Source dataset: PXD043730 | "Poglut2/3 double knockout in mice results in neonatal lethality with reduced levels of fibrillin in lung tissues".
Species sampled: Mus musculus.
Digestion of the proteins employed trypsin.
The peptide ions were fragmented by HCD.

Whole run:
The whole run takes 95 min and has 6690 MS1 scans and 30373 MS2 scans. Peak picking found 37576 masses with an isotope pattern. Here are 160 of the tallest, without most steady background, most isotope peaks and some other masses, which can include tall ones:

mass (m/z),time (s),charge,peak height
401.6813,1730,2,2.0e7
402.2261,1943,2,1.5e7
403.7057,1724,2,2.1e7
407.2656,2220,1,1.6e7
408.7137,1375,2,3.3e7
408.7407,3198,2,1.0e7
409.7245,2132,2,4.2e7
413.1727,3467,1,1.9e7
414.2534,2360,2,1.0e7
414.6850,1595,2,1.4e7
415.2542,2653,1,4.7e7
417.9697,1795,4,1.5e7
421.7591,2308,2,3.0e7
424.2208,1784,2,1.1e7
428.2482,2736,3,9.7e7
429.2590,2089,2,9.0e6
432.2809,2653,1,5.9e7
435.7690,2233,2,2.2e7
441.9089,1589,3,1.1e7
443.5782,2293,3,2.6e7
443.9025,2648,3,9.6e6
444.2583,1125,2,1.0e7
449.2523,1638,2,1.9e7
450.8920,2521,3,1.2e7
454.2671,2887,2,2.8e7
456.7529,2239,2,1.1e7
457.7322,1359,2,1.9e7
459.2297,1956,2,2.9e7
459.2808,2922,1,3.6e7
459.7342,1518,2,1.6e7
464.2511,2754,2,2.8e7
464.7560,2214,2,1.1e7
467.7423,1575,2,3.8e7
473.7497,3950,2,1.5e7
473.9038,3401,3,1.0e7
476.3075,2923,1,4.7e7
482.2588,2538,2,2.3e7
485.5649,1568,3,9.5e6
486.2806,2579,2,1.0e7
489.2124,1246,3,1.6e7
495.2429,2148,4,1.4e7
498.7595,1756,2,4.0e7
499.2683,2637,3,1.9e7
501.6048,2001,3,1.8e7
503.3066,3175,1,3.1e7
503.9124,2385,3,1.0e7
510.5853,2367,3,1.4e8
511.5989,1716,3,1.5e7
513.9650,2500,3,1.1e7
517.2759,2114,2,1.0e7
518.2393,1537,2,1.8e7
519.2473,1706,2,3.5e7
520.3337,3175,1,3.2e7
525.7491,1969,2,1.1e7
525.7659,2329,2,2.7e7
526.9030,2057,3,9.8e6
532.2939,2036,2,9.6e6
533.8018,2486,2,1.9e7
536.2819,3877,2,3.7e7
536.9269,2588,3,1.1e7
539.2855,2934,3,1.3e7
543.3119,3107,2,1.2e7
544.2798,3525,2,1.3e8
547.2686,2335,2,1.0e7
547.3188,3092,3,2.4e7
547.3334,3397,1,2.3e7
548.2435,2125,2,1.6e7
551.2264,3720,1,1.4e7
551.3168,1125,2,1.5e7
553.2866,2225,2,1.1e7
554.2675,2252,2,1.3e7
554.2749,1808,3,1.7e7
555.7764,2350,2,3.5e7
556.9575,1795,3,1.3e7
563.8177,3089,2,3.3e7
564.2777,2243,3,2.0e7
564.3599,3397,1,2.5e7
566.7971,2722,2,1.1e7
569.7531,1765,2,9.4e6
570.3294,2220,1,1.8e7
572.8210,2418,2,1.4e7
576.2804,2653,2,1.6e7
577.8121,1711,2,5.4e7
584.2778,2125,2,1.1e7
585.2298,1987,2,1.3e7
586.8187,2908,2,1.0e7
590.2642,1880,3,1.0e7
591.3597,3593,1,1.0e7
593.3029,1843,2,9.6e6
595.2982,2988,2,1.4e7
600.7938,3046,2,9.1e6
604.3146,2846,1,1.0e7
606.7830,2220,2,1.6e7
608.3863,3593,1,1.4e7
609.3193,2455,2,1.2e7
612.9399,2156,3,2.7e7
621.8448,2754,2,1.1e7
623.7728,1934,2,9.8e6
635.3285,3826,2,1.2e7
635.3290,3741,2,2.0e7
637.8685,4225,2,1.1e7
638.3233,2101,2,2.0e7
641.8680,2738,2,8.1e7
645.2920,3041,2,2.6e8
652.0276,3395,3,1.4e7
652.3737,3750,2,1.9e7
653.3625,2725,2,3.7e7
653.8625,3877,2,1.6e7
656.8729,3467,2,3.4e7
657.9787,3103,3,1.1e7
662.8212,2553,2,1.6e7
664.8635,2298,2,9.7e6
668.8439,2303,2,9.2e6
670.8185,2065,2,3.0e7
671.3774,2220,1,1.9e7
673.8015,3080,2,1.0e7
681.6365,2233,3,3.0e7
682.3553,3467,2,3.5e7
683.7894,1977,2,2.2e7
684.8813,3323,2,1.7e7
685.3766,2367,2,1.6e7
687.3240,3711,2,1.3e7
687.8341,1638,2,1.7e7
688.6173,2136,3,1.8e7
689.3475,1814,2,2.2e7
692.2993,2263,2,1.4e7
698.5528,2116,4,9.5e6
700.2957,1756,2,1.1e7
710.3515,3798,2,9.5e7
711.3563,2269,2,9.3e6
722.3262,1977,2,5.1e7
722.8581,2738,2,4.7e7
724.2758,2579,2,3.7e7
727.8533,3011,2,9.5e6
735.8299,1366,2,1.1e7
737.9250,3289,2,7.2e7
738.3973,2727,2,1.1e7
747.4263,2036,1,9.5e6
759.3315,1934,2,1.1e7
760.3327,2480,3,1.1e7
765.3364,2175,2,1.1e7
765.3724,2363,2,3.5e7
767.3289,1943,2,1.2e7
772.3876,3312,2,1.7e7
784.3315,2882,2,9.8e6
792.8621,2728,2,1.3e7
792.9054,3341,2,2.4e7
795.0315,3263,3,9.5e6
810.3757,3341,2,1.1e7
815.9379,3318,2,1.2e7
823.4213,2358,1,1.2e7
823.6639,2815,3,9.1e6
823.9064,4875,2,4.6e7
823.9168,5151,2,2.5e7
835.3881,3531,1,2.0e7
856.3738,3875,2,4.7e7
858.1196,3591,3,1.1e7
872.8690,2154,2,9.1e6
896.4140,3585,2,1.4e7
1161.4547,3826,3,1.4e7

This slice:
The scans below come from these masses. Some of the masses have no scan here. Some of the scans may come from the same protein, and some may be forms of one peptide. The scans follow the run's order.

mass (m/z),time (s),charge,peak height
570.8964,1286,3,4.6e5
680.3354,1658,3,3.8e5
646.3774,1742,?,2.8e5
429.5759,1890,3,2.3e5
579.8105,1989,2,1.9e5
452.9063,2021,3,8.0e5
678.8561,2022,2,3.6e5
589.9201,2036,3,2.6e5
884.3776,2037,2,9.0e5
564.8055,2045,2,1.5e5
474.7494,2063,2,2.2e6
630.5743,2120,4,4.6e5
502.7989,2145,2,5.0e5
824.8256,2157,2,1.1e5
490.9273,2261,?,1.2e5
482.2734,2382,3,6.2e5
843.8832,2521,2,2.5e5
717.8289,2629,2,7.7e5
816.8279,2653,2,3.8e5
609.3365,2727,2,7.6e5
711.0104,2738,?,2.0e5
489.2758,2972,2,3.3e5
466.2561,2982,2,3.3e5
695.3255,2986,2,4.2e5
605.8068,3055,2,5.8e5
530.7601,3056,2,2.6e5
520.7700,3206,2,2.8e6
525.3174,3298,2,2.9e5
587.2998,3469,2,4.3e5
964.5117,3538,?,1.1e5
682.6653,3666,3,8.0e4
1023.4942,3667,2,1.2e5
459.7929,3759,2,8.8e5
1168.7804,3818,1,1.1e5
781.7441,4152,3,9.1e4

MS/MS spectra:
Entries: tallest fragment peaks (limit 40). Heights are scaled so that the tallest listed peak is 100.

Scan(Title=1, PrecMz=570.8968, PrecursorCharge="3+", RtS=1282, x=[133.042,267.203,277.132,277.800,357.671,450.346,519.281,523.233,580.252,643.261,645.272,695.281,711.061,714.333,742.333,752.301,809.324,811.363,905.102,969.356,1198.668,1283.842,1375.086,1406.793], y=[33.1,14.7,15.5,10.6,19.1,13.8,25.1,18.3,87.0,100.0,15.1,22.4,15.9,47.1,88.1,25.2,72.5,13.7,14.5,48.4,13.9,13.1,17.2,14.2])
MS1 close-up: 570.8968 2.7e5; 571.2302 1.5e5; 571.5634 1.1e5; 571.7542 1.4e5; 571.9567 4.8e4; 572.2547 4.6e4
Putative peptide: RPDGC(cam)GVC(cam)GGDGSTC(cam)R
Match confidence: 0.90
Source protein: ADAMTS-like protein 4 (Adamtsl4, Q80T21)
Fragment ions:
  133.042 imm C(cam)
  523.233 y4
  580.252 y5
  643.261 b6
  695.281 y6
  714.333 a7
  742.333 b7
  752.301 y7
  809.324 y8
  969.356 y9

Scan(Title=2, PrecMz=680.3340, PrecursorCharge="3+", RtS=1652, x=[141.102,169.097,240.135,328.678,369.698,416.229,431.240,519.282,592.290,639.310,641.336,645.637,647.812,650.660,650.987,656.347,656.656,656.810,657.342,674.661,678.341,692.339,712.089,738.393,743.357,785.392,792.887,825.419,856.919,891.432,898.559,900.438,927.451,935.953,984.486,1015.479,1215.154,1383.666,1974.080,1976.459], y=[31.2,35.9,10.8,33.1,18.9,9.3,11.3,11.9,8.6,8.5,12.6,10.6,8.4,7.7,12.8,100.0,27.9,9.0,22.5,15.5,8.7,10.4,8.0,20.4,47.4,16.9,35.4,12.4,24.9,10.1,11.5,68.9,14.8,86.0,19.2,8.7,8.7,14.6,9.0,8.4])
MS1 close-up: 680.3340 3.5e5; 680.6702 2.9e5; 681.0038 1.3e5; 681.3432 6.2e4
Putative peptide: APASQVGREETQEPQGAQR
Match confidence: 0.99
Source protein: ADAMTS-like protein 4 (Adamtsl4, Q80T21)
Fragment ions:
  141.102 a2
  169.097 b2
  240.135 b3
  328.678 y6^2+
  431.240 y4
  656.347 y6
  656.656 y18^3+
  674.661 precursor-17^3+
  692.339 b13^2+
  743.357 y13^2+
  785.392 y7
  792.887 y14^2+
  856.919 y15^2+
  891.432 y16-18^2+
  900.438 y16^2+
  927.451 y17-17^2+
  935.953 y17^2+
  984.486 y18^2+
  1383.666 b13

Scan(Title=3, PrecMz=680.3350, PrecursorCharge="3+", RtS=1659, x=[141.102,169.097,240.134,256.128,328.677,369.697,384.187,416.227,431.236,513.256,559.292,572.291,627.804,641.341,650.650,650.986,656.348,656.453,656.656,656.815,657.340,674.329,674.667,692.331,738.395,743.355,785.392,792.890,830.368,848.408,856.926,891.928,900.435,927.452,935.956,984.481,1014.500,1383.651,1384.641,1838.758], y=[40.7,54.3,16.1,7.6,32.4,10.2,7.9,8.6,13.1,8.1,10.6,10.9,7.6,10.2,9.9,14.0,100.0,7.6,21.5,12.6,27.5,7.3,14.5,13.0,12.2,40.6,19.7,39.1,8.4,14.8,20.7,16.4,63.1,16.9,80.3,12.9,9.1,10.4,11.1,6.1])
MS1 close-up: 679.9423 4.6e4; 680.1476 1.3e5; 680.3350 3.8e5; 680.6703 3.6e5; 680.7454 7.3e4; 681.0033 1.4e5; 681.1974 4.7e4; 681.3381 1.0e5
The same precursor as scan 2 and at about the same time. The peaks in common include that scan's y7, y13^2+, y14^2+, y15^2+, y16^2+, y17^2+, y18^2+ and y18^3+.
Putative peptide: APASQVGREETQEPQGAQR
Match confidence: 0.99
Source protein: ADAMTS-like protein 4 (Adamtsl4, Q80T21)
Fragment ions:
  141.102 a2
  169.097 b2
  240.134 b3
  256.128 internal-PAS
  328.677 y6^2+
  384.187 internal-PASQ
  431.236 y4
  513.256 b10^2+
  559.292 y5
  627.804 b12^2+
  656.348 y6
  656.656 y18^3+
  674.329 precursor-18^3+
  674.667 precursor-17^3+
  692.331 b13^2+
  743.355 y13^2+
  785.392 y7
  792.890 y14^2+
  848.408 y15-17^2+
  856.926 y15^2+
  891.928 y16-17^2+
  900.435 y16^2+
  935.956 y17^2+
  984.481 y18^2+
  1014.500 y9
  1383.651 b13

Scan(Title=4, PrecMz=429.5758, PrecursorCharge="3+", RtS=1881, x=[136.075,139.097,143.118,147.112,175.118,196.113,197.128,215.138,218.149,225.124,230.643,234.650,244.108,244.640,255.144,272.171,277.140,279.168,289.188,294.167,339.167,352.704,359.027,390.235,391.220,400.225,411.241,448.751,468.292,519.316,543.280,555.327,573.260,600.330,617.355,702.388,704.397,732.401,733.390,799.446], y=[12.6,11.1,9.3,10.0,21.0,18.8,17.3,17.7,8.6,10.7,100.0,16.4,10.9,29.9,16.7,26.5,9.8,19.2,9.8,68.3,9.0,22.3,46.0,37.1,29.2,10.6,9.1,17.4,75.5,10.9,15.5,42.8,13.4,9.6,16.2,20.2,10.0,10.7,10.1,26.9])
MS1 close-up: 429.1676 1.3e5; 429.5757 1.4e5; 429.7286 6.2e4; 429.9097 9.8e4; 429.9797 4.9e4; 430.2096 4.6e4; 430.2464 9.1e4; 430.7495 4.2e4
Putative peptide: RHPPPFSPVPR
Match confidence: 0.99
Source protein: ADAMTS-like protein 4 (Adamtsl4, Q80T21)
Fragment ions:
  175.118 y1
  196.113 b3^2+
  197.128 internal-PV
  234.650 y4^2+
  244.640 b4^2+
  255.144 y2-17
  272.171 y2
  277.140 b2-17
  294.167 b2
  391.220 b3
  400.225 y7^2+
  448.751 y8^2+
  468.292 y4
  555.327 y5
  702.388 y6
  799.446 y7

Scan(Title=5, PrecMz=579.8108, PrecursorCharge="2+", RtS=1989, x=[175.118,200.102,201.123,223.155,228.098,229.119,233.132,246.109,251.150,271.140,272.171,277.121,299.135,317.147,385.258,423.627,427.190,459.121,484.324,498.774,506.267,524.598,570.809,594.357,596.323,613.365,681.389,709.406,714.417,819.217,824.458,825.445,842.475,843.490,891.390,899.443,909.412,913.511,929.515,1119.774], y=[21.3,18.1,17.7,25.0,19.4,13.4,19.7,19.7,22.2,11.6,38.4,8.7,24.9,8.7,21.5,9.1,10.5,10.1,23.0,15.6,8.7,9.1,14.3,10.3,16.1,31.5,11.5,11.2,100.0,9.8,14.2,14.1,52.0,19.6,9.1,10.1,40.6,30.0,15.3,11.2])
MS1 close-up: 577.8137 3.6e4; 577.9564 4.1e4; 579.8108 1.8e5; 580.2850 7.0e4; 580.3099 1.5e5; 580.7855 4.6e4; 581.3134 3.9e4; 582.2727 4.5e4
Putative peptide: SGTAQTEVLPR
Match confidence: 0.99
Source protein: ADAMTS-like protein 4 (Adamtsl4, Q80T21)
Fragment ions:
  175.118 y1
  200.102 internal-AQ
  201.123 internal-EV-28
  228.098 b3-18
  229.119 internal-EV
  246.109 b3
  272.171 y2
  299.135 b4-18
  317.147 b4
  385.258 y3
  427.190 b5-18
  484.324 y4
  498.774 y9-18^2+
  570.809 precursor-18^2+
  613.365 y5
  714.417 y6
  824.458 y7-18
  825.445 y7-17
  842.475 y7
  913.511 y8

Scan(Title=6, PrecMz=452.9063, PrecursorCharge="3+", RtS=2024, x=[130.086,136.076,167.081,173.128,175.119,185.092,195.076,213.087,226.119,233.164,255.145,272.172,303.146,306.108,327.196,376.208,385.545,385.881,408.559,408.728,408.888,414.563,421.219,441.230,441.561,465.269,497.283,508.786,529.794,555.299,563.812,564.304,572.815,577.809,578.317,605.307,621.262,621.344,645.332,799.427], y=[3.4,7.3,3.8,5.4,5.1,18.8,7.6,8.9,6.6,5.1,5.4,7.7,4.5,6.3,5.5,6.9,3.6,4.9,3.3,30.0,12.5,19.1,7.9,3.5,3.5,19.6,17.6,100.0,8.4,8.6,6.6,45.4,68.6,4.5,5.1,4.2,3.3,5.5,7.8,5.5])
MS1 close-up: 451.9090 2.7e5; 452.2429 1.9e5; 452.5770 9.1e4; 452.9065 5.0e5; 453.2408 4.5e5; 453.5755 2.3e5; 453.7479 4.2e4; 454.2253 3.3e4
Putative peptide: DPQSLYRPQPR
Match confidence: 0.99
Source protein: ADAMTS-like protein 4 (Adamtsl4, Q80T21)
Fragment ions:
  136.076 imm Y
  175.119 y1
  185.092 a2
  195.076 b2-18
  213.087 b2
  226.119 internal-PQ
  255.145 y2-17
  272.172 y2
  327.196 y5^2+
  408.728 y6^2+
  414.563 y10^3+
  465.269 y7^2+
  497.283 y4
  508.786 y8^2+
  563.812 y9-18^2+
  564.304 y9-17^2+
  572.815 y9^2+
  621.344 y10^2+
  799.427 y6-17

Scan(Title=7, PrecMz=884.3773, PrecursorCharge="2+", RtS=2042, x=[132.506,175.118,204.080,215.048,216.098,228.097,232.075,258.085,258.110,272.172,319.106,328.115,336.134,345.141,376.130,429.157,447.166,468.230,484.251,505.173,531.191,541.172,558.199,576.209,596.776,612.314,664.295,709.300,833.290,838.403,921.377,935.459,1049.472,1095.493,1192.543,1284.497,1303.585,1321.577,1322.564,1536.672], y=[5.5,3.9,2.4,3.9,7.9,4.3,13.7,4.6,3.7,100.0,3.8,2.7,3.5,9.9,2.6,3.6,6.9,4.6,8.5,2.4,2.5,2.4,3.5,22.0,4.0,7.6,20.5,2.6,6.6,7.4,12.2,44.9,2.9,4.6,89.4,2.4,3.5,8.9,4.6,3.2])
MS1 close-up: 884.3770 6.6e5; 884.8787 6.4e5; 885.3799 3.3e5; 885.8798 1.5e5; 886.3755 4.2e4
Putative peptide: AC(cam)SQEPC(cam)PPEQPDPR
Match confidence: 0.99
Source protein: ADAMTS-like protein 4 (Adamtsl4, Q80T21)
Fragment ions:
  175.118 y1
  204.080 a2
  216.098 internal-SQ
  232.075 b2
  258.110 internal-QE
  272.172 y2
  319.106 b3
  345.141 internal-SQE
  376.130 internal-C(cam)SQ
  429.157 b4-18
  447.166 b4
  468.230 y8^2+
  484.251 y4
  505.173 internal-C(cam)SQE
  558.199 b5-18
  576.209 b5
  596.776 y10^2+
  612.314 y5
  664.295 internal-PPEQPD
  709.300 internal-PC(cam)PPEQ
  833.290 b7
  838.403 y7
  935.459 y8
  1095.493 y9
  1192.543 y10
  1284.497 b11
  1303.585 y11-18
  1321.577 y11
  1536.672 y13

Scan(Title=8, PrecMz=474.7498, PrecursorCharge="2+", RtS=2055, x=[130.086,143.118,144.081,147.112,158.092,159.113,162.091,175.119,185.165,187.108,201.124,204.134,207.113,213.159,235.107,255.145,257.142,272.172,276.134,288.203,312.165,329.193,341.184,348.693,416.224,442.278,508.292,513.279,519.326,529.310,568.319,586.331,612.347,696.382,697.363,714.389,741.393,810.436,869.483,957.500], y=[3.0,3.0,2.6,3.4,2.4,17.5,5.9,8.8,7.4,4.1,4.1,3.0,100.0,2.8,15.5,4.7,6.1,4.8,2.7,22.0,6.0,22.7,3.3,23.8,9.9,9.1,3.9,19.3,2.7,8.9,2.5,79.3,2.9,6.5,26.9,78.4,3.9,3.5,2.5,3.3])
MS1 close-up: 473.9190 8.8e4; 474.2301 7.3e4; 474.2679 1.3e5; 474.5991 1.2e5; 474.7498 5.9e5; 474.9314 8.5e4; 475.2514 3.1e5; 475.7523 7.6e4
Putative peptide: SFQGSLGPR
Match confidence: 0.99
Source protein: ADAMTS-like protein 4 (Adamtsl4, Q80T21)
Fragment ions:
  158.092 y1-17
  175.119 y1
  201.124 internal-SL
  207.113 a2
  235.107 b2
  255.145 y2-17
  272.172 y2
  276.134 internal-FQ
  312.165 y3-17
  329.193 y3
  348.693 y7-18^2+
  442.278 y4
  529.310 y5
  568.319 y6-18
  586.331 y6
  696.382 y7-18
  697.363 y7-17
  714.389 y7

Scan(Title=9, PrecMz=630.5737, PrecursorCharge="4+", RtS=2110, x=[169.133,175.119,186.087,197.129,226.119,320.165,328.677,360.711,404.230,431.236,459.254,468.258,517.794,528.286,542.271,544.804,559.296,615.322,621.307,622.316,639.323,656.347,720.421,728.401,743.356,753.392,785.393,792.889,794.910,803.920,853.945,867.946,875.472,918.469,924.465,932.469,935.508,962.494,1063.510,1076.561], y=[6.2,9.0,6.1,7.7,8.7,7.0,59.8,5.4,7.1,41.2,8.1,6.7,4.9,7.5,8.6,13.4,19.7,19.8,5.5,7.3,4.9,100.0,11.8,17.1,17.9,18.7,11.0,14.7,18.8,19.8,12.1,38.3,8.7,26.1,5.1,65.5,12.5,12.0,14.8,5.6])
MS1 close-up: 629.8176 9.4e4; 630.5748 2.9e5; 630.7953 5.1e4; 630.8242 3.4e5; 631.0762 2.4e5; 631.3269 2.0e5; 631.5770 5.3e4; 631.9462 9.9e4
Compared with scan 3, the neutral mass is about 480.28 Da heavier. Shared peaks include that scan's y4, y5, y6, y6^2+, y7, y13^2+ and y14^2+. Moved by the same mass, divided by the ion's charge: scan 3's b3 to 720.421 (b8 here), b10^2+ to 753.392 (b15^2+ here), b12^2+ to 867.946 (b17^2+ here), b13^2+ to 932.469 (b18^2+ here).
Putative peptide: GGPLRAPASQVGREETQEPQGAQR
Match confidence: 0.90
Source protein: ADAMTS-like protein 4 (Adamtsl4, Q80T21)
Fragment ions:
  175.119 y1
  186.087 internal-QG
  226.119 internal-PQ
  320.165 y6-17^2+
  328.677 y6^2+
  360.711 b8^2+
  404.230 b9^2+
  431.236 y4
  459.254 b10-18^2+
  468.258 b10^2+
  517.794 b11^2+
  542.271 y5-17
  559.296 y5
  639.323 y6-17
  656.347 y6
  720.421 b8
  743.356 y13^2+
  753.392 b15^2+
  785.393 y7
  792.889 y14^2+
  794.910 b16-18^2+
  803.920 b16^2+
  867.946 b17^2+
  918.469 b10-17
  932.469 b18^2+
  935.508 b10

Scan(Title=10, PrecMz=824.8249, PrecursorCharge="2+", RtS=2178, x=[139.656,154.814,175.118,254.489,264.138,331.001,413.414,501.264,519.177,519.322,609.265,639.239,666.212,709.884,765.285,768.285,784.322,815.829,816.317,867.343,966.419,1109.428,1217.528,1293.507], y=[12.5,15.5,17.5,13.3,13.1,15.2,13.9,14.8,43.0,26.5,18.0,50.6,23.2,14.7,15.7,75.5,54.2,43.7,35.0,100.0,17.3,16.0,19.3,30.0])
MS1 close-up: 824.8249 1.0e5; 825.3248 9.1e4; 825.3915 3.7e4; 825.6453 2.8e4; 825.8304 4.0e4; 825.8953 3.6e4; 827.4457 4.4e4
Putative peptide: QYEDM(ox)VVESC(cam)GC(cam)R
Match confidence: 0.90
Source protein: Growth/differentiation factor 6 (Gdf6, P43028) (or a close relative)
Fragment ions:
  175.118 y1
  264.138 a2
  519.177 b4-17
  639.239 y5
  666.212 b5-17
  765.285 b6-17
  768.285 y6
  815.829 precursor-18^2+
  816.317 precursor-17^2+
  867.343 y7
  966.419 y8

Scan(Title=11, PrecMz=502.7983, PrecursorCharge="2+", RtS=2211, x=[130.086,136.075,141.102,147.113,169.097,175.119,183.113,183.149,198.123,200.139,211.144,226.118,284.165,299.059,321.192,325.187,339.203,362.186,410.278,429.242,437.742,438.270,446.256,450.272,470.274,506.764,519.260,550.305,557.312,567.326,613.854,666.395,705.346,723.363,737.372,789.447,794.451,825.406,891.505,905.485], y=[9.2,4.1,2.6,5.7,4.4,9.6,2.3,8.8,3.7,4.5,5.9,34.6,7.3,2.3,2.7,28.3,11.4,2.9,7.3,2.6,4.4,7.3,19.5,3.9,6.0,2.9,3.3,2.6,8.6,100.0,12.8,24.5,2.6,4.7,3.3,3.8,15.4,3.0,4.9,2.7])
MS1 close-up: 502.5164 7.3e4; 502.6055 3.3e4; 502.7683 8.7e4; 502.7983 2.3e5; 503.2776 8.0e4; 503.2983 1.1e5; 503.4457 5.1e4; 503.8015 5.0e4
Putative peptide: IPQVPPPTR
Match confidence: 0.99
Source protein: ADAMTS-like protein 4 (Adamtsl4, Q80T21)
Fragment ions:
  175.119 y1
  183.149 a2
  198.123 internal-PQ-28
  211.144 b2
  226.118 internal-PQ
  284.165 y5^2+
  321.192 b3-18
  325.187 y6-17^2+
  339.203 b3
  410.278 a4
  437.742 y8-17^2+
  438.270 b4
  446.256 y8^2+
  470.274 y4
  550.305 y5-17
  567.326 y5
  666.395 y6
  794.451 y7
  891.505 y8

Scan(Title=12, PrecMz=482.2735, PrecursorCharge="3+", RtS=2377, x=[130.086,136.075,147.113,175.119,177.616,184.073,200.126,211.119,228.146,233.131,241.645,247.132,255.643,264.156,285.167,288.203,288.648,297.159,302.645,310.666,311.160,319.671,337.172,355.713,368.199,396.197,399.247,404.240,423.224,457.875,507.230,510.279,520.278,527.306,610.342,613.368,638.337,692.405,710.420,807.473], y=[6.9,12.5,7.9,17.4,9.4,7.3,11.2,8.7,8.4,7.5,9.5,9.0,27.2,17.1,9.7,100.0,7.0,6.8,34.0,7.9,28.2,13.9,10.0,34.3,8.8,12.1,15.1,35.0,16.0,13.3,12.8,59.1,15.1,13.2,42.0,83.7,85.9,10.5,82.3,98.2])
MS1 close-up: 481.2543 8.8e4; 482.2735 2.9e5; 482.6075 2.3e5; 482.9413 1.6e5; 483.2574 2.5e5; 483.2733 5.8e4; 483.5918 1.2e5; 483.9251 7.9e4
Putative peptide: ARGPQQPPPLDLR
Match confidence: 0.99
Source protein: Growth/differentiation factor 6 (Gdf6, P43028)
Fragment ions:
  175.119 y1
  211.119 b2-17
  228.146 b2
  247.132 b5-17^2+
  255.643 b5^2+
  285.167 b3
  288.203 y2
  310.666 b6-18^2+
  311.160 b6-17^2+
  319.671 b6^2+
  355.713 y6^2+
  368.199 b7^2+
  404.240 y7^2+
  423.224 internal-PPLD
  510.279 b5
  520.278 internal-PPPLD
  610.342 a6
  613.368 y5
  638.337 b6
  692.405 y6-18
  710.420 y6
  807.473 y7

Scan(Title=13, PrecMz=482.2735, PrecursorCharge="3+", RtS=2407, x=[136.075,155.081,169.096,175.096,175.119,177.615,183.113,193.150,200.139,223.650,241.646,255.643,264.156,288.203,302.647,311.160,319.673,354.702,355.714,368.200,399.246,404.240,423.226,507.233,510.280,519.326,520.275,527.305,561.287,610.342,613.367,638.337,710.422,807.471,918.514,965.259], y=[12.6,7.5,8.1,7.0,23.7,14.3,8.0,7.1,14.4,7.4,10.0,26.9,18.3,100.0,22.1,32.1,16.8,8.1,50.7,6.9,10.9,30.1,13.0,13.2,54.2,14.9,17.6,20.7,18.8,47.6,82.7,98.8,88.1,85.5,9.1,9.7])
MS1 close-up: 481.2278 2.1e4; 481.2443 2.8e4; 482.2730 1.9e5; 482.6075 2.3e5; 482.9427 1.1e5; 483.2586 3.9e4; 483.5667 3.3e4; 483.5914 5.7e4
The same precursor as scan 12. Shared peaks include that scan's b7^2+, y1, y2, y5, y6, y6^2+, y7 and y7^2+.
Putative peptide: ARGPQQPPPLDLR
Match confidence: 0.99
Source protein: Growth/differentiation factor 6 (Gdf6, P43028)
Fragment ions:
  155.081 internal-GP
  175.119 y1
  255.643 b5^2+
  288.203 y2
  311.160 b6-17^2+
  319.673 b6^2+
  355.714 y6^2+
  368.200 b7^2+
  404.240 y7^2+
  423.226 internal-PPLD
  510.280 b5
  520.275 internal-PPPLD
  610.342 a6
  613.367 y5
  638.337 b6
  710.422 y6
  807.471 y7
  918.514 y8-17

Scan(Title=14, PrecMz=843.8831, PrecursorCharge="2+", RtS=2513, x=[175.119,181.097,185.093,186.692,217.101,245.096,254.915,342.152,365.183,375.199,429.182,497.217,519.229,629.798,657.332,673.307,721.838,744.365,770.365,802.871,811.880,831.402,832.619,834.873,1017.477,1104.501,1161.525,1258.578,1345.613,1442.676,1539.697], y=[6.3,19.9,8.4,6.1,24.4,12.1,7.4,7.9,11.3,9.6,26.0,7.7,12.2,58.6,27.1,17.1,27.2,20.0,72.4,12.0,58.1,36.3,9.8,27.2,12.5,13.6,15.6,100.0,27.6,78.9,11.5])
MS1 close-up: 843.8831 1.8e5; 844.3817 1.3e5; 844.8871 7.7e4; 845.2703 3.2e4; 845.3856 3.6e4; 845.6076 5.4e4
Putative peptide: M(ox)PPSPGSWSSPQGAER
Match confidence: 0.99
Source protein: ADAMTS-like protein 4 (Adamtsl4, Q80T21)
Fragment ions:
  175.119 y1
  181.097 b2-64
  185.093 internal-PS
  217.101 a2
  245.096 b2
  342.152 b3
  365.183 b4-64
  375.199 y3
  429.182 b4
  629.798 y12^2+
  657.332 y6
  673.307 y13^2+
  721.838 y14^2+
  744.365 y7
  770.365 y15^2+
  811.880 precursor-64^2+
  831.402 y8
  834.873 precursor-18^2+
  1017.477 y9
  1104.501 y10
  1161.525 y11
  1258.578 y12
  1345.613 y13
  1442.676 y14
  1539.697 y15

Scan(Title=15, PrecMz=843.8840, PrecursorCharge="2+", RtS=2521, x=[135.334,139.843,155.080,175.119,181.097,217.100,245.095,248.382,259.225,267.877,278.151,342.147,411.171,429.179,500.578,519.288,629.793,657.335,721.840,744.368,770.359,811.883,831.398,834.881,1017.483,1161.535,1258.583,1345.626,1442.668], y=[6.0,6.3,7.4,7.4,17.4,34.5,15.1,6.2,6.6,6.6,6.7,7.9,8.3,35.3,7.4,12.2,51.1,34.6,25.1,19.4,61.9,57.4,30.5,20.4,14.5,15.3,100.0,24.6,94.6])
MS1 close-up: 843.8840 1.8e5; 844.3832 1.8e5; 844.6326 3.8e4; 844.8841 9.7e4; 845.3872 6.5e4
Same precursor as scan 14 and at about the same time. The peaks in common include scan 14's y9, y11, y12, y12^2+, y13, y14, y14^2+ and y15^2+.
Putative peptide: M(ox)PPSPGSWSSPQGAER
Match confidence: 0.99
Source protein: ADAMTS-like protein 4 (Adamtsl4, Q80T21)
Fragment ions:
  155.080 internal-PG
  175.119 y1
  181.097 b2-64
  217.100 a2
  245.095 b2
  278.151 b3-64
  342.147 b3
  411.171 b4-18
  429.179 b4
  629.793 y12^2+
  657.335 y6
  721.840 y14^2+
  744.368 y7
  770.359 y15^2+
  811.883 precursor-64^2+
  831.398 y8
  834.881 precursor-18^2+
  1017.483 y9
  1161.535 y11
  1258.583 y12
  1345.626 y13
  1442.668 y14

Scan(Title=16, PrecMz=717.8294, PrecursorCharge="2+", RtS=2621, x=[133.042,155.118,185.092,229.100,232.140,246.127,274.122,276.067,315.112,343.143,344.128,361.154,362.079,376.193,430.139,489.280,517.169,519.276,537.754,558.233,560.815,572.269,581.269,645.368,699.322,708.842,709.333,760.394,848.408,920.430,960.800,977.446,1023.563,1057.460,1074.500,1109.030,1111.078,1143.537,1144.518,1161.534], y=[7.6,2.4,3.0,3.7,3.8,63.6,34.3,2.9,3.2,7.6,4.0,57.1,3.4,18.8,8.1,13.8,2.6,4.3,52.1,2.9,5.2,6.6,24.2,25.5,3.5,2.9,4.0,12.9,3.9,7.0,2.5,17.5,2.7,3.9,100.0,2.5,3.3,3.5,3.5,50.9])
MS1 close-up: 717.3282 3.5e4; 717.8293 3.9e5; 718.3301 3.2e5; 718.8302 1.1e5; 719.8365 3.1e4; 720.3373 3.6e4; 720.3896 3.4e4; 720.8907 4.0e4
Putative peptide: C(cam)LSPGC(cam)DGVLGSGR
Match confidence: 0.99
Source protein: ADAMTS-like protein 4 (Adamtsl4, Q80T21)
Fragment ions:
  133.042 a1
  185.092 internal-SP
  232.140 y2
  246.127 a2
  274.122 b2
  276.067 internal-C(cam)D
  315.112 internal-PGC(cam)
  343.143 b3-18
  361.154 b3
  376.193 y4
  430.139 internal-PGC(cam)D
  489.280 y5
  537.754 y11^2+
  572.269 y12-18^2+
  581.269 y12^2+
  645.368 y7
  760.394 y8
  920.430 y9
  977.446 y10
  1074.500 y11
  1161.534 y12

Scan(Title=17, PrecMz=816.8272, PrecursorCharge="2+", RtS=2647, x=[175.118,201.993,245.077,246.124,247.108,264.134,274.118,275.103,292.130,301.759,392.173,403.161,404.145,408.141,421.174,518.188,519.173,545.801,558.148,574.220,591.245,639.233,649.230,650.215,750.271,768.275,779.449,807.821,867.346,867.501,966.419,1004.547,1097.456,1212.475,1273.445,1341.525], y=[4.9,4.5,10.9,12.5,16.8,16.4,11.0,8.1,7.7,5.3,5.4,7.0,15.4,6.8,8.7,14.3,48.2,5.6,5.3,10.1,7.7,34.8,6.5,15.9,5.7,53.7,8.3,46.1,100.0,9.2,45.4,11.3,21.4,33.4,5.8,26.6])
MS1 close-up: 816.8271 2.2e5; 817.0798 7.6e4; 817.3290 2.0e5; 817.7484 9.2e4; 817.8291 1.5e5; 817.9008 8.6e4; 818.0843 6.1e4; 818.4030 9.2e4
Compared with scan 10, the neutral mass is about 16.00 Da lighter. Shared peaks include scan 10's y1, y5, y6, y7 and y8.
Putative peptide: QYEDMVVESC(cam)GC(cam)R
Match confidence: 0.99
Source protein: Growth/differentiation factor 6 (Gdf6, P43028) (or a close relative)
Fragment ions:
  175.118 y1
  245.077 internal-ED
  264.134 a2
  274.118 b2-18
  275.103 b2-17
  292.130 b2
  392.173 y3
  403.161 b3-18
  404.145 b3-17
  408.141 internal-YED
  421.174 b3
  518.188 b4-18
  519.173 b4-17
  639.233 y5
  649.230 b5-18
  650.215 b5-17
  750.271 y6-18
  768.275 y6
  807.821 precursor-18^2+
  867.346 y7
  966.419 y8
  1097.456 y9
  1212.475 y10
  1341.525 y11

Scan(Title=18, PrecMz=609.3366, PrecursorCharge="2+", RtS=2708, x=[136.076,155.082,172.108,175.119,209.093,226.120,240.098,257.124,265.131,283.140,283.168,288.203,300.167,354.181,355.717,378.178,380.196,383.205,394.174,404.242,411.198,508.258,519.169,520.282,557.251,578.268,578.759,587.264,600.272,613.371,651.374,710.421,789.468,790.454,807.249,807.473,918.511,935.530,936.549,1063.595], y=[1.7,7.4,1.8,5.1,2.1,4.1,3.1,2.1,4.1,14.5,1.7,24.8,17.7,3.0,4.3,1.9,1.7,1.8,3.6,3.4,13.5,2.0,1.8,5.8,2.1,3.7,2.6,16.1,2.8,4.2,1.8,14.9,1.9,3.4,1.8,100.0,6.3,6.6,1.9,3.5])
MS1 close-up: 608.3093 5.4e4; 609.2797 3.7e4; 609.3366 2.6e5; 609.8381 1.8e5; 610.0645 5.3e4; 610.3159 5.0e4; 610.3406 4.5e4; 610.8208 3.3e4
Relative to scan 12, this peptide measures about 227.14 Da lighter. Shared peaks include that scan's y1, y2, y5, y6, y6^2+, y7 and y7^2+. Shifted by that mass: that scan's b5 to 283.140 (b3 here), b6 to 411.198 (b4 here).
Putative peptide: GPQQPPPLDLR
Match confidence: 0.99
Source protein: Growth/differentiation factor 6 (Gdf6, P43028)
Fragment ions:
  155.082 b2
  175.119 y1
  226.120 internal-PQ
  257.124 internal-QQ
  265.131 b3-18
  283.140 b3
  288.203 y2
  354.181 internal-PQQ
  355.717 y6^2+
  383.205 a4
  394.174 b4-17
  404.242 y7^2+
  411.198 b4
  508.258 b5
  613.371 y5
  710.421 y6
  789.468 y7-18
  790.454 y7-17
  807.473 y7
  918.511 y8-17
  935.530 y8
  1063.595 y9

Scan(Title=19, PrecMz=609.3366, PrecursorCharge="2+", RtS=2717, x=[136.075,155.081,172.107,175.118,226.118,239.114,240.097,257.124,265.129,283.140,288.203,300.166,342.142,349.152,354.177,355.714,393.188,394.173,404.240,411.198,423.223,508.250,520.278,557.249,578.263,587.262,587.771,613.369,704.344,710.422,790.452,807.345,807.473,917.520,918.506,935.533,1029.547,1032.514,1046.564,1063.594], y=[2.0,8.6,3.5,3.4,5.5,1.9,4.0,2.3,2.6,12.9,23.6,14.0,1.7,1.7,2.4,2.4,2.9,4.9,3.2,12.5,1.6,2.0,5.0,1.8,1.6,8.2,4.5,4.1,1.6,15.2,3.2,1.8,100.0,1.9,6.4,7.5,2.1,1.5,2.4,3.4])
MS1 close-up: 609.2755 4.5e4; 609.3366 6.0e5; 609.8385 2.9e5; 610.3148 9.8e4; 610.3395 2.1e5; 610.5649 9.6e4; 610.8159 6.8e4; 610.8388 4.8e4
The same precursor as scan 18 and at about the same time. Shared peaks include that scan's y2, y5, y6, y6^2+, y7, y7^2+, y8 and y9.
Putative peptide: GPQQPPPLDLR
Match confidence: 0.99
Source protein: Growth/differentiation factor 6 (Gdf6, P43028)
Fragment ions:
  155.081 b2
  175.118 y1
  226.118 internal-PQ
  257.124 internal-QQ
  265.129 b3-18
  283.140 b3
  288.203 y2
  354.177 internal-PQQ
  355.714 y6^2+
  393.188 b4-18
  394.173 b4-17
  404.240 y7^2+
  411.198 b4
  423.223 internal-PPLD
  508.250 b5
  520.278 internal-PPPLD
  613.369 y5
  710.422 y6
  790.452 y7-17
  807.473 y7
  917.520 y8-18
  918.506 y8-17
  935.533 y8
  1046.564 y9-17
  1063.594 y9

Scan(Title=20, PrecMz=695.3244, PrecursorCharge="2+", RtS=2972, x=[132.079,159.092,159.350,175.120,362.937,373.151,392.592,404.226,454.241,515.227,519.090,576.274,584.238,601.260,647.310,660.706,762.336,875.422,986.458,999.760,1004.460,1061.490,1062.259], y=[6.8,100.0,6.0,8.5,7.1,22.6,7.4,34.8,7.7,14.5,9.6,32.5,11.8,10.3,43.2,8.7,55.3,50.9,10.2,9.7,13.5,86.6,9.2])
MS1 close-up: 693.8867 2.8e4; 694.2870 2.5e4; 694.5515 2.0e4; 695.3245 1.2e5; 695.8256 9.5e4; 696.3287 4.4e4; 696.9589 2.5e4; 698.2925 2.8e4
Putative peptide: AAWGELDAGDTGAR
Match confidence: 0.99
Source protein: Growth/differentiation factor 6 (Gdf6, P43028)
Fragment ions:
  159.092 imm W
  175.120 y1
  373.151 internal-WGE
  404.226 y4
  515.227 b5
  576.274 y6
  647.310 y7
  762.336 y8
  875.422 y9
  986.458 y10-18
  1004.460 y10
  1061.490 y11

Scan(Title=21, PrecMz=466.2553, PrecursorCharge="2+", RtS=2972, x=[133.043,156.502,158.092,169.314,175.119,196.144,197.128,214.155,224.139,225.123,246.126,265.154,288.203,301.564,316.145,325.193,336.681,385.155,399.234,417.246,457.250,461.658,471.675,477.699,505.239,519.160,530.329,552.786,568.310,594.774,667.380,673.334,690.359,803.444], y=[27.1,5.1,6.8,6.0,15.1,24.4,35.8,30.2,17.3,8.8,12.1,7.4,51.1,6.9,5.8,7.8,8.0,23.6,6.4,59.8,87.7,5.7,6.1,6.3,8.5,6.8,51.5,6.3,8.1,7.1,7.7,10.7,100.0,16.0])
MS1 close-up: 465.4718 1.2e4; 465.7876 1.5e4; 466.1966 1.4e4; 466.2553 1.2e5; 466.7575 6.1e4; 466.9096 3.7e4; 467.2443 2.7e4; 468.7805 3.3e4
Putative peptide: QLC(cam)LELR
Match confidence: 0.99
Source protein: Growth/differentiation factor 6 (Gdf6, P43028)
Fragment ions:
  133.043 imm C(cam)
  158.092 y1-17
  175.119 y1
  214.155 a2
  224.139 b2-18
  225.123 b2-17
  288.203 y2
  336.681 y5-18^2+
  385.155 b3-17
  399.234 y3-18
  417.246 y3
  457.250 precursor-18^2+
  530.329 y4
  673.334 y5-17
  690.359 y5
  803.444 y6

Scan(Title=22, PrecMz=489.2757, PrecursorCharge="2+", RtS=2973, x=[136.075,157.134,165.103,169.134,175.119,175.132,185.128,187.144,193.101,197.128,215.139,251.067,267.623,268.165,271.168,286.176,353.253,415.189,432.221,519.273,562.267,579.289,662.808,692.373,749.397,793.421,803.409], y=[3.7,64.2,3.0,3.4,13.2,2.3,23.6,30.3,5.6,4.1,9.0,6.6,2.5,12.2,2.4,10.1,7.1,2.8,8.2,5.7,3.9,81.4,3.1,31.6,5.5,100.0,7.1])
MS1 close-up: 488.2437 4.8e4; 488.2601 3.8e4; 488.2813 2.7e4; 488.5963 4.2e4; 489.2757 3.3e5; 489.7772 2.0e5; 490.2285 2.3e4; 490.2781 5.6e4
Putative peptide: none found

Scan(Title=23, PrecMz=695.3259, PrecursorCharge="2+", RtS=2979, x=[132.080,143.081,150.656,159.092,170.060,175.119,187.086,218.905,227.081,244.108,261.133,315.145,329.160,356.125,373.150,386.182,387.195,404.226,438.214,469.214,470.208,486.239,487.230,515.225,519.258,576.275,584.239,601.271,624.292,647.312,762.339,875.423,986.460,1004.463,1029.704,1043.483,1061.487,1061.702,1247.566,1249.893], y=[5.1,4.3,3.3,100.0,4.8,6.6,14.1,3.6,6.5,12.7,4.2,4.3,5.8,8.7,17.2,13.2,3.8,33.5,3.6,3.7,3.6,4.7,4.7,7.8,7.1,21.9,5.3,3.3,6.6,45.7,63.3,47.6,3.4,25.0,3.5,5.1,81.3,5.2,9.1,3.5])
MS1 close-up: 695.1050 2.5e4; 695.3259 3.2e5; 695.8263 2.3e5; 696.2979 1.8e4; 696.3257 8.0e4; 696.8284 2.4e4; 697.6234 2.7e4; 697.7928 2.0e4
The same precursor as scan 20 and at about the same time. Shared peaks include that scan's y1, y4, y6, y7, y8, y9, y10 and y11.
Putative peptide: AAWGELDAGDTGAR
Match confidence: 0.99
Source protein: Growth/differentiation factor 6 (Gdf6, P43028)
Fragment ions:
  143.081 b2
  159.092 imm W
  175.119 y1
  244.108 internal-WG
  315.145 internal-AWG
  329.160 b3
  373.150 internal-WGE
  386.182 b4
  387.195 y4-17
  404.226 y4
  438.214 y9^2+
  486.239 internal-WGEL
  487.230 a5
  515.225 b5
  519.258 y5
  576.275 y6
  624.292 y12^2+
  647.312 y7
  762.339 y8
  875.423 y9
  986.460 y10-18
  1004.463 y10
  1043.483 y11-18
  1061.487 y11
  1247.566 y12

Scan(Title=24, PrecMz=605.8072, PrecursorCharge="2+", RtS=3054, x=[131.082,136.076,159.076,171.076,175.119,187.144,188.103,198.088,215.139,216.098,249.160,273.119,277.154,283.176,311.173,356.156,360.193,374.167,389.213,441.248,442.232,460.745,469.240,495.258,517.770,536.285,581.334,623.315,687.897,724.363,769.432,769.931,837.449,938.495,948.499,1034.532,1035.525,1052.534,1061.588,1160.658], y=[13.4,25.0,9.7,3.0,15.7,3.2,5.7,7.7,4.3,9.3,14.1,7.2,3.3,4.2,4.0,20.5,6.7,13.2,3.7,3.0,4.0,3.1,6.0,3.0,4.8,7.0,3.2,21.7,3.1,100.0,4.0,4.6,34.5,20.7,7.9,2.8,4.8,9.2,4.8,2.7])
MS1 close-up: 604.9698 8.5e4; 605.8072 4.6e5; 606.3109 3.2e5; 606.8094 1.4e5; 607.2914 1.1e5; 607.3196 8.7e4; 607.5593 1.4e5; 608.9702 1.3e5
Putative peptide: SANTITSFVDR
Match confidence: 0.99
Source protein: Growth/differentiation factor 6 (Gdf6, P43028)
Fragment ions:
  131.082 a2
  159.076 b2
  175.119 y1
  187.144 internal-TI-28
  188.103 internal-NT-28
  198.088 internal-NT-18
  215.139 internal-TI
  216.098 internal-NT
  273.119 b3
  356.156 b4-18
  374.167 b4
  389.213 y3
  460.745 y8-18^2+
  469.240 b5-18
  517.770 y9-18^2+
  536.285 y4
  623.315 y5
  724.363 y6
  837.449 y7
  938.495 y8
  1034.532 y9-18
  1052.534 y9

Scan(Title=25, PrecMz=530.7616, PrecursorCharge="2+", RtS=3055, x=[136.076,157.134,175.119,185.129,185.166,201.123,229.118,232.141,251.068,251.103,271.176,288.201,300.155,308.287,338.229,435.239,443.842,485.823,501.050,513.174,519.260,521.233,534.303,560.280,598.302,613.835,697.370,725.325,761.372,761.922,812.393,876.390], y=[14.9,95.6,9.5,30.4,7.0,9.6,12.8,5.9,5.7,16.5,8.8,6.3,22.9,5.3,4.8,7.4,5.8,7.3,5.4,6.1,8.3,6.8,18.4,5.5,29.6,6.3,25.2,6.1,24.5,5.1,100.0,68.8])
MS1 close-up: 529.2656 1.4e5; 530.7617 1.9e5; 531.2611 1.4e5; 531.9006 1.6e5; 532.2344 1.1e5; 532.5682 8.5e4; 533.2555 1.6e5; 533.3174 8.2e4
Putative peptide: ALDYYM(ox)LR
Match confidence: 0.99
Source protein: Talin-1 (Tln1, P26039)
Fragment ions:
  136.076 imm Y
  157.134 a2
  175.119 y1
  185.129 b2
  201.123 internal-LD-28
  229.118 internal-LD
  271.176 y2-17
  288.201 y2
  300.155 b3
  435.239 y3
  534.303 y4-64
  598.302 y4
  697.370 y5-64
  761.372 y5
  812.393 y6-64
  876.390 y6

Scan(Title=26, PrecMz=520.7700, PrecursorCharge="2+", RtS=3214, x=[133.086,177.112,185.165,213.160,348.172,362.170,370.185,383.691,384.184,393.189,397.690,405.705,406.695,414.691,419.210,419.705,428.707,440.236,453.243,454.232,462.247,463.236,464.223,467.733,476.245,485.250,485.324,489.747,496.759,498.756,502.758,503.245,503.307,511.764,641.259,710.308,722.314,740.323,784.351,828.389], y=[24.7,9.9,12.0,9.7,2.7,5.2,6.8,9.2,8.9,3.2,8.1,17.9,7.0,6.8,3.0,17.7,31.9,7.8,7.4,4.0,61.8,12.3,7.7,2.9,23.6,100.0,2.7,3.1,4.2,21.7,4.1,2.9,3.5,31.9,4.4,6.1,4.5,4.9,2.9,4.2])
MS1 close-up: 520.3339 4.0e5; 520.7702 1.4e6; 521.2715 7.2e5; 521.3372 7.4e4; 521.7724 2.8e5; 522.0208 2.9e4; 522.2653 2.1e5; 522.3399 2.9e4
Putative peptide: not identified

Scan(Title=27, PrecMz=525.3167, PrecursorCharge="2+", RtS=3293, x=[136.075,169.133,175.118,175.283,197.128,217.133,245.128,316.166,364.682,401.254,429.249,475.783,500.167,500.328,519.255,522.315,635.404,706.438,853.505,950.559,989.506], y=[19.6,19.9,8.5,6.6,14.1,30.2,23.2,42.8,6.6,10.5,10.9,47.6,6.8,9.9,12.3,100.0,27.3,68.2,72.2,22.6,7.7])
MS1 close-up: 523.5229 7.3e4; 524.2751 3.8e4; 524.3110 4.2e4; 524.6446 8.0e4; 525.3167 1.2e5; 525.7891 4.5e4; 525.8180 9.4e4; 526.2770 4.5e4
Putative peptide: VPFALPLHR
Match confidence: 0.99
Source protein: ADAMTS-like protein 4 (Adamtsl4, Q80T21)
Fragment ions:
  169.133 a2
  175.118 y1
  197.128 b2
  217.133 internal-PF-28
  245.128 internal-PF
  316.166 internal-PFA
  429.249 internal-PFAL
  475.783 y8^2+
  522.315 y4
  635.404 y5
  706.438 y6
  853.505 y7
  950.559 y8

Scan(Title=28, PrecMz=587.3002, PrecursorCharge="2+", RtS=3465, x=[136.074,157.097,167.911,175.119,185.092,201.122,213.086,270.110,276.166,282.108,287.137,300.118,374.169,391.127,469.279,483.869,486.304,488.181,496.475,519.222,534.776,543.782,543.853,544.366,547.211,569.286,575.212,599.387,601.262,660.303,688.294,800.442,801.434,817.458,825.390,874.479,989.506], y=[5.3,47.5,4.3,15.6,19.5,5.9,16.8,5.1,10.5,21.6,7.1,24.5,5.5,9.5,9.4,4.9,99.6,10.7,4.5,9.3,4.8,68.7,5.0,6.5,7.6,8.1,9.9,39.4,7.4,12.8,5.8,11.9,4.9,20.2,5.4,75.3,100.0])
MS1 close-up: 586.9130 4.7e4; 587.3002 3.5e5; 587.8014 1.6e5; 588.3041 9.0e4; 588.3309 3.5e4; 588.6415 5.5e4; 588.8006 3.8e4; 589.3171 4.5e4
Putative peptide: SPDGW(diox)LPLTR
Match confidence: 0.90
Source protein: ADAMTS-like protein 4 (Adamtsl4, Q80T21)
Fragment ions:
  157.097 a2
  175.119 y1
  185.092 b2
  213.086 internal-PD
  270.110 internal-PDG
  276.166 y2
  282.108 b3-18
  300.118 b3
  391.127 internal-DGW(diox)
  469.279 y4-17
  486.304 y4
  488.181 internal-PDGW(diox)
  534.776 y9-18^2+
  543.782 y9^2+
  547.211 a5
  575.212 b5
  599.387 y5
  601.262 internal-PDGW(diox)L
  660.303 a6
  688.294 b6
  817.458 y6
  874.479 y7
  989.506 y8

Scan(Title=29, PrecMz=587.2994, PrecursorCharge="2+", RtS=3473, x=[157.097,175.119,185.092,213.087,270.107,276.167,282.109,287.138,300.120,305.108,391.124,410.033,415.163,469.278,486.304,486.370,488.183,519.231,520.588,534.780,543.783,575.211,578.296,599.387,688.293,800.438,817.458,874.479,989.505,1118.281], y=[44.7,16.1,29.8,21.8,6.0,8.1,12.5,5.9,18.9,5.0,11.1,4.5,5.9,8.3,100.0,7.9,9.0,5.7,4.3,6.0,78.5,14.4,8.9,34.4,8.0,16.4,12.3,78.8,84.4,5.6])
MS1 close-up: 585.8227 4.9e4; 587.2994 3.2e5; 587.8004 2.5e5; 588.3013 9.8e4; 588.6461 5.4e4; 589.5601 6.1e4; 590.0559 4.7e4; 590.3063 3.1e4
The same precursor as scan 28 and at about the same time. Recurring here: that scan's y1, y2, y4, y5, y6, y7, y8 and y9^2+.
Putative peptide: SPDGW(diox)LPLTR
Match confidence: 0.90
Source protein: ADAMTS-like protein 4 (Adamtsl4, Q80T21)
Fragment ions:
  157.097 a2
  175.119 y1
  185.092 b2
  213.087 internal-PD
  270.107 internal-PDG
  276.167 y2
  282.109 b3-18
  300.120 b3
  391.124 internal-DGW(diox)
  469.278 y4-17
  486.304 y4
  534.780 y9-18^2+
  543.783 y9^2+
  575.211 b5
  578.296 precursor-18^2+
  599.387 y5
  688.293 b6
  800.438 y6-17
  817.458 y6
  874.479 y7
  989.505 y8

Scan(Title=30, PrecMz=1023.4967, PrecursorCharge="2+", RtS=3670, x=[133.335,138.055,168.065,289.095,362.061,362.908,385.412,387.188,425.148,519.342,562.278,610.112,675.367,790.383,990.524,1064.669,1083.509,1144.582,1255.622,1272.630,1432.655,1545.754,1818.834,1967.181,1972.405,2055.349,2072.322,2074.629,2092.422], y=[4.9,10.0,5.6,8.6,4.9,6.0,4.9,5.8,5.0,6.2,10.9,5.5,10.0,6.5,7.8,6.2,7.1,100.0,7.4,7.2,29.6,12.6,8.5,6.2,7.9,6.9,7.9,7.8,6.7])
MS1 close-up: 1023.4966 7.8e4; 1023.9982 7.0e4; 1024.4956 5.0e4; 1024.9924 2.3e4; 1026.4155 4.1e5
Putative peptide: VQDGTLC(cam)QPGSLDIC(cam)VAGR
Match confidence: 0.90
Source protein: ADAMTS-like protein 4 (Adamtsl4, Q80T21)
Fragment ions:
  289.095 internal-C(cam)Q
  387.188 internal-DGTL
  562.278 y5
  675.367 y6
  790.383 y7
  1144.582 y11
  1255.622 y12-17
  1272.630 y12
  1432.655 y13
  1545.754 y14
  1818.834 y17

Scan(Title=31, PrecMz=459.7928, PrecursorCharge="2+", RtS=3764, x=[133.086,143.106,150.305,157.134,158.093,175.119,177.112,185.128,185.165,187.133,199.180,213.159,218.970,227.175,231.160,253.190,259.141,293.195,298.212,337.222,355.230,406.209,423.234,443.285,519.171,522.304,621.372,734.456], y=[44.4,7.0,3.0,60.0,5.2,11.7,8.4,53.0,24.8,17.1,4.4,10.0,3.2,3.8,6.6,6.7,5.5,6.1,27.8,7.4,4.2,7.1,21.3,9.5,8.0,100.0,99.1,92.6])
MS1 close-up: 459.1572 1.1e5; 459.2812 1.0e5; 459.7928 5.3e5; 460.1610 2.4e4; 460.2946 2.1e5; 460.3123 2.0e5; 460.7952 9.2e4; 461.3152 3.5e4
Putative peptide: ALLVVFTR
Match confidence: 0.99
Source protein: Growth/differentiation factor 6 (Gdf6, P43028)
Fragment ions:
  157.134 a2
  158.093 y1-17
  175.119 y1
  185.128 b2
  185.165 internal-LV-28
  199.180 internal-LL-28
  213.159 internal-LV
  227.175 internal-LL
  259.141 y2-17
  298.212 b3
  406.209 y3-17
  423.234 y3
  522.304 y4
  621.372 y5
  734.456 y6

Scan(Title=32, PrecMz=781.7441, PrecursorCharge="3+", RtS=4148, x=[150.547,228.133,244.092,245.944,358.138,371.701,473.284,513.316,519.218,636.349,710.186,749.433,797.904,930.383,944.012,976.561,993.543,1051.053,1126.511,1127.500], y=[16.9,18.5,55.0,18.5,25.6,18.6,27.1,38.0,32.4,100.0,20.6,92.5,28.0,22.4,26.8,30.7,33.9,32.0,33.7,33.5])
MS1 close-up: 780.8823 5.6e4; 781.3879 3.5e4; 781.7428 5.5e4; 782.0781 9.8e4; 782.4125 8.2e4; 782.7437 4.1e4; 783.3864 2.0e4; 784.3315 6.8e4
Putative peptide: DQNVDSRDPVQLNLLYVQAR
Match confidence: 0.90
Source protein: Talin-1 (Tln1, P26039) (or a close relative)
Fragment ions:
  228.133 internal-VQ
  244.092 b2
  358.138 b3
  473.284 y4
  636.349 y5
  749.433 y6
  797.904 b14^2+
  944.012 y16^2+
  976.561 y8
  993.543 y17^2+
  1126.511 b10

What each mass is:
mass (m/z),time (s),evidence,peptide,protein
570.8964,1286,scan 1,RPDGC(cam)GVC(cam)GGDGSTC(cam)R,Adamtsl4
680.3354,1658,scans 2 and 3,APASQVGREETQEPQGAQR,Adamtsl4
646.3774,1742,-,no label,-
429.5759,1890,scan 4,RHPPPFSPVPR,Adamtsl4
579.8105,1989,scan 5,SGTAQTEVLPR,Adamtsl4
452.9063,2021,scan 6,DPQSLYRPQPR,Adamtsl4
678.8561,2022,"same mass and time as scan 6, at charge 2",DPQSLYRPQPR,Adamtsl4
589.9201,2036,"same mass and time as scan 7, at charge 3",AC(cam)SQEPC(cam)PPEQPDPR,Adamtsl4
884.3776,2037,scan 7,AC(cam)SQEPC(cam)PPEQPDPR,Adamtsl4
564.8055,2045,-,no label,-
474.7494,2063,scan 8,SFQGSLGPR,Adamtsl4
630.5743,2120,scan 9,GGPLRAPASQVGREETQEPQGAQR,Adamtsl4
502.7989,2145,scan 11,IPQVPPPTR,Adamtsl4
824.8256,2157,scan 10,QYEDM(ox)VVESC(cam)GC(cam)R,Gdf6 (or a close relative)
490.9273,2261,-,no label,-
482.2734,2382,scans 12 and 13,ARGPQQPPPLDLR,Gdf6
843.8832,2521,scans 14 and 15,M(ox)PPSPGSWSSPQGAER,Adamtsl4
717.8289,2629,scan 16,C(cam)LSPGC(cam)DGVLGSGR,Adamtsl4
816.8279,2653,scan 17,QYEDMVVESC(cam)GC(cam)R,Gdf6 (or a close relative)
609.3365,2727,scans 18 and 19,GPQQPPPLDLR,Gdf6
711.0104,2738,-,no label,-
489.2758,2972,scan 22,no label,-
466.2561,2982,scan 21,QLC(cam)LELR,Gdf6
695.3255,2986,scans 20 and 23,AAWGELDAGDTGAR,Gdf6
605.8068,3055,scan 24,SANTITSFVDR,Gdf6
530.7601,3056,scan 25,ALDYYM(ox)LR,Tln1
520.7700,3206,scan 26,no label,-
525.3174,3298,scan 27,VPFALPLHR,Adamtsl4
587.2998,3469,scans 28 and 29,SPDGW(diox)LPLTR,Adamtsl4
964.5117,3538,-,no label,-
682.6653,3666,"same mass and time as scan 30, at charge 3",VQDGTLC(cam)QPGSLDIC(cam)VAGR,Adamtsl4
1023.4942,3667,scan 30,VQDGTLC(cam)QPGSLDIC(cam)VAGR,Adamtsl4
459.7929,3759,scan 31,ALLVVFTR,Gdf6
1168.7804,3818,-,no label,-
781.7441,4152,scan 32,DQNVDSRDPVQLNLLYVQAR,Tln1 (or a close relative)

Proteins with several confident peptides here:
- Scans 1, 2, 3, 4, 5, 6, 7, 8, 9, 11, 14, 15, 16, 27, 28, 29 and 30: 14 peptides of ADAMTS-like protein 4 (Adamtsl4, Q80T21). These scans cover residues 103-113, 116-139, 156-164, 218-228, 250-285, 301-310, 337-351, 401-449 and 612-620 of its 1036 residues.
- Scans 10, 12, 13, 17, 18, 19, 20, 21, 23, 24 and 31: 7 peptides of Growth/differentiation factor 6 (Gdf6, P43028). These scans cover residues 126-136, 231-264, 279-286 and 442-454 of its 454 residues. 1 of the peptides could also come from a close relative.
- Scans 25 and 32: 2 peptides of Talin-1 (Tln1, P26039). These scans cover residues 67-74 and 201-220 of its 2541 residues. 1 of the peptides could also come from a close relative.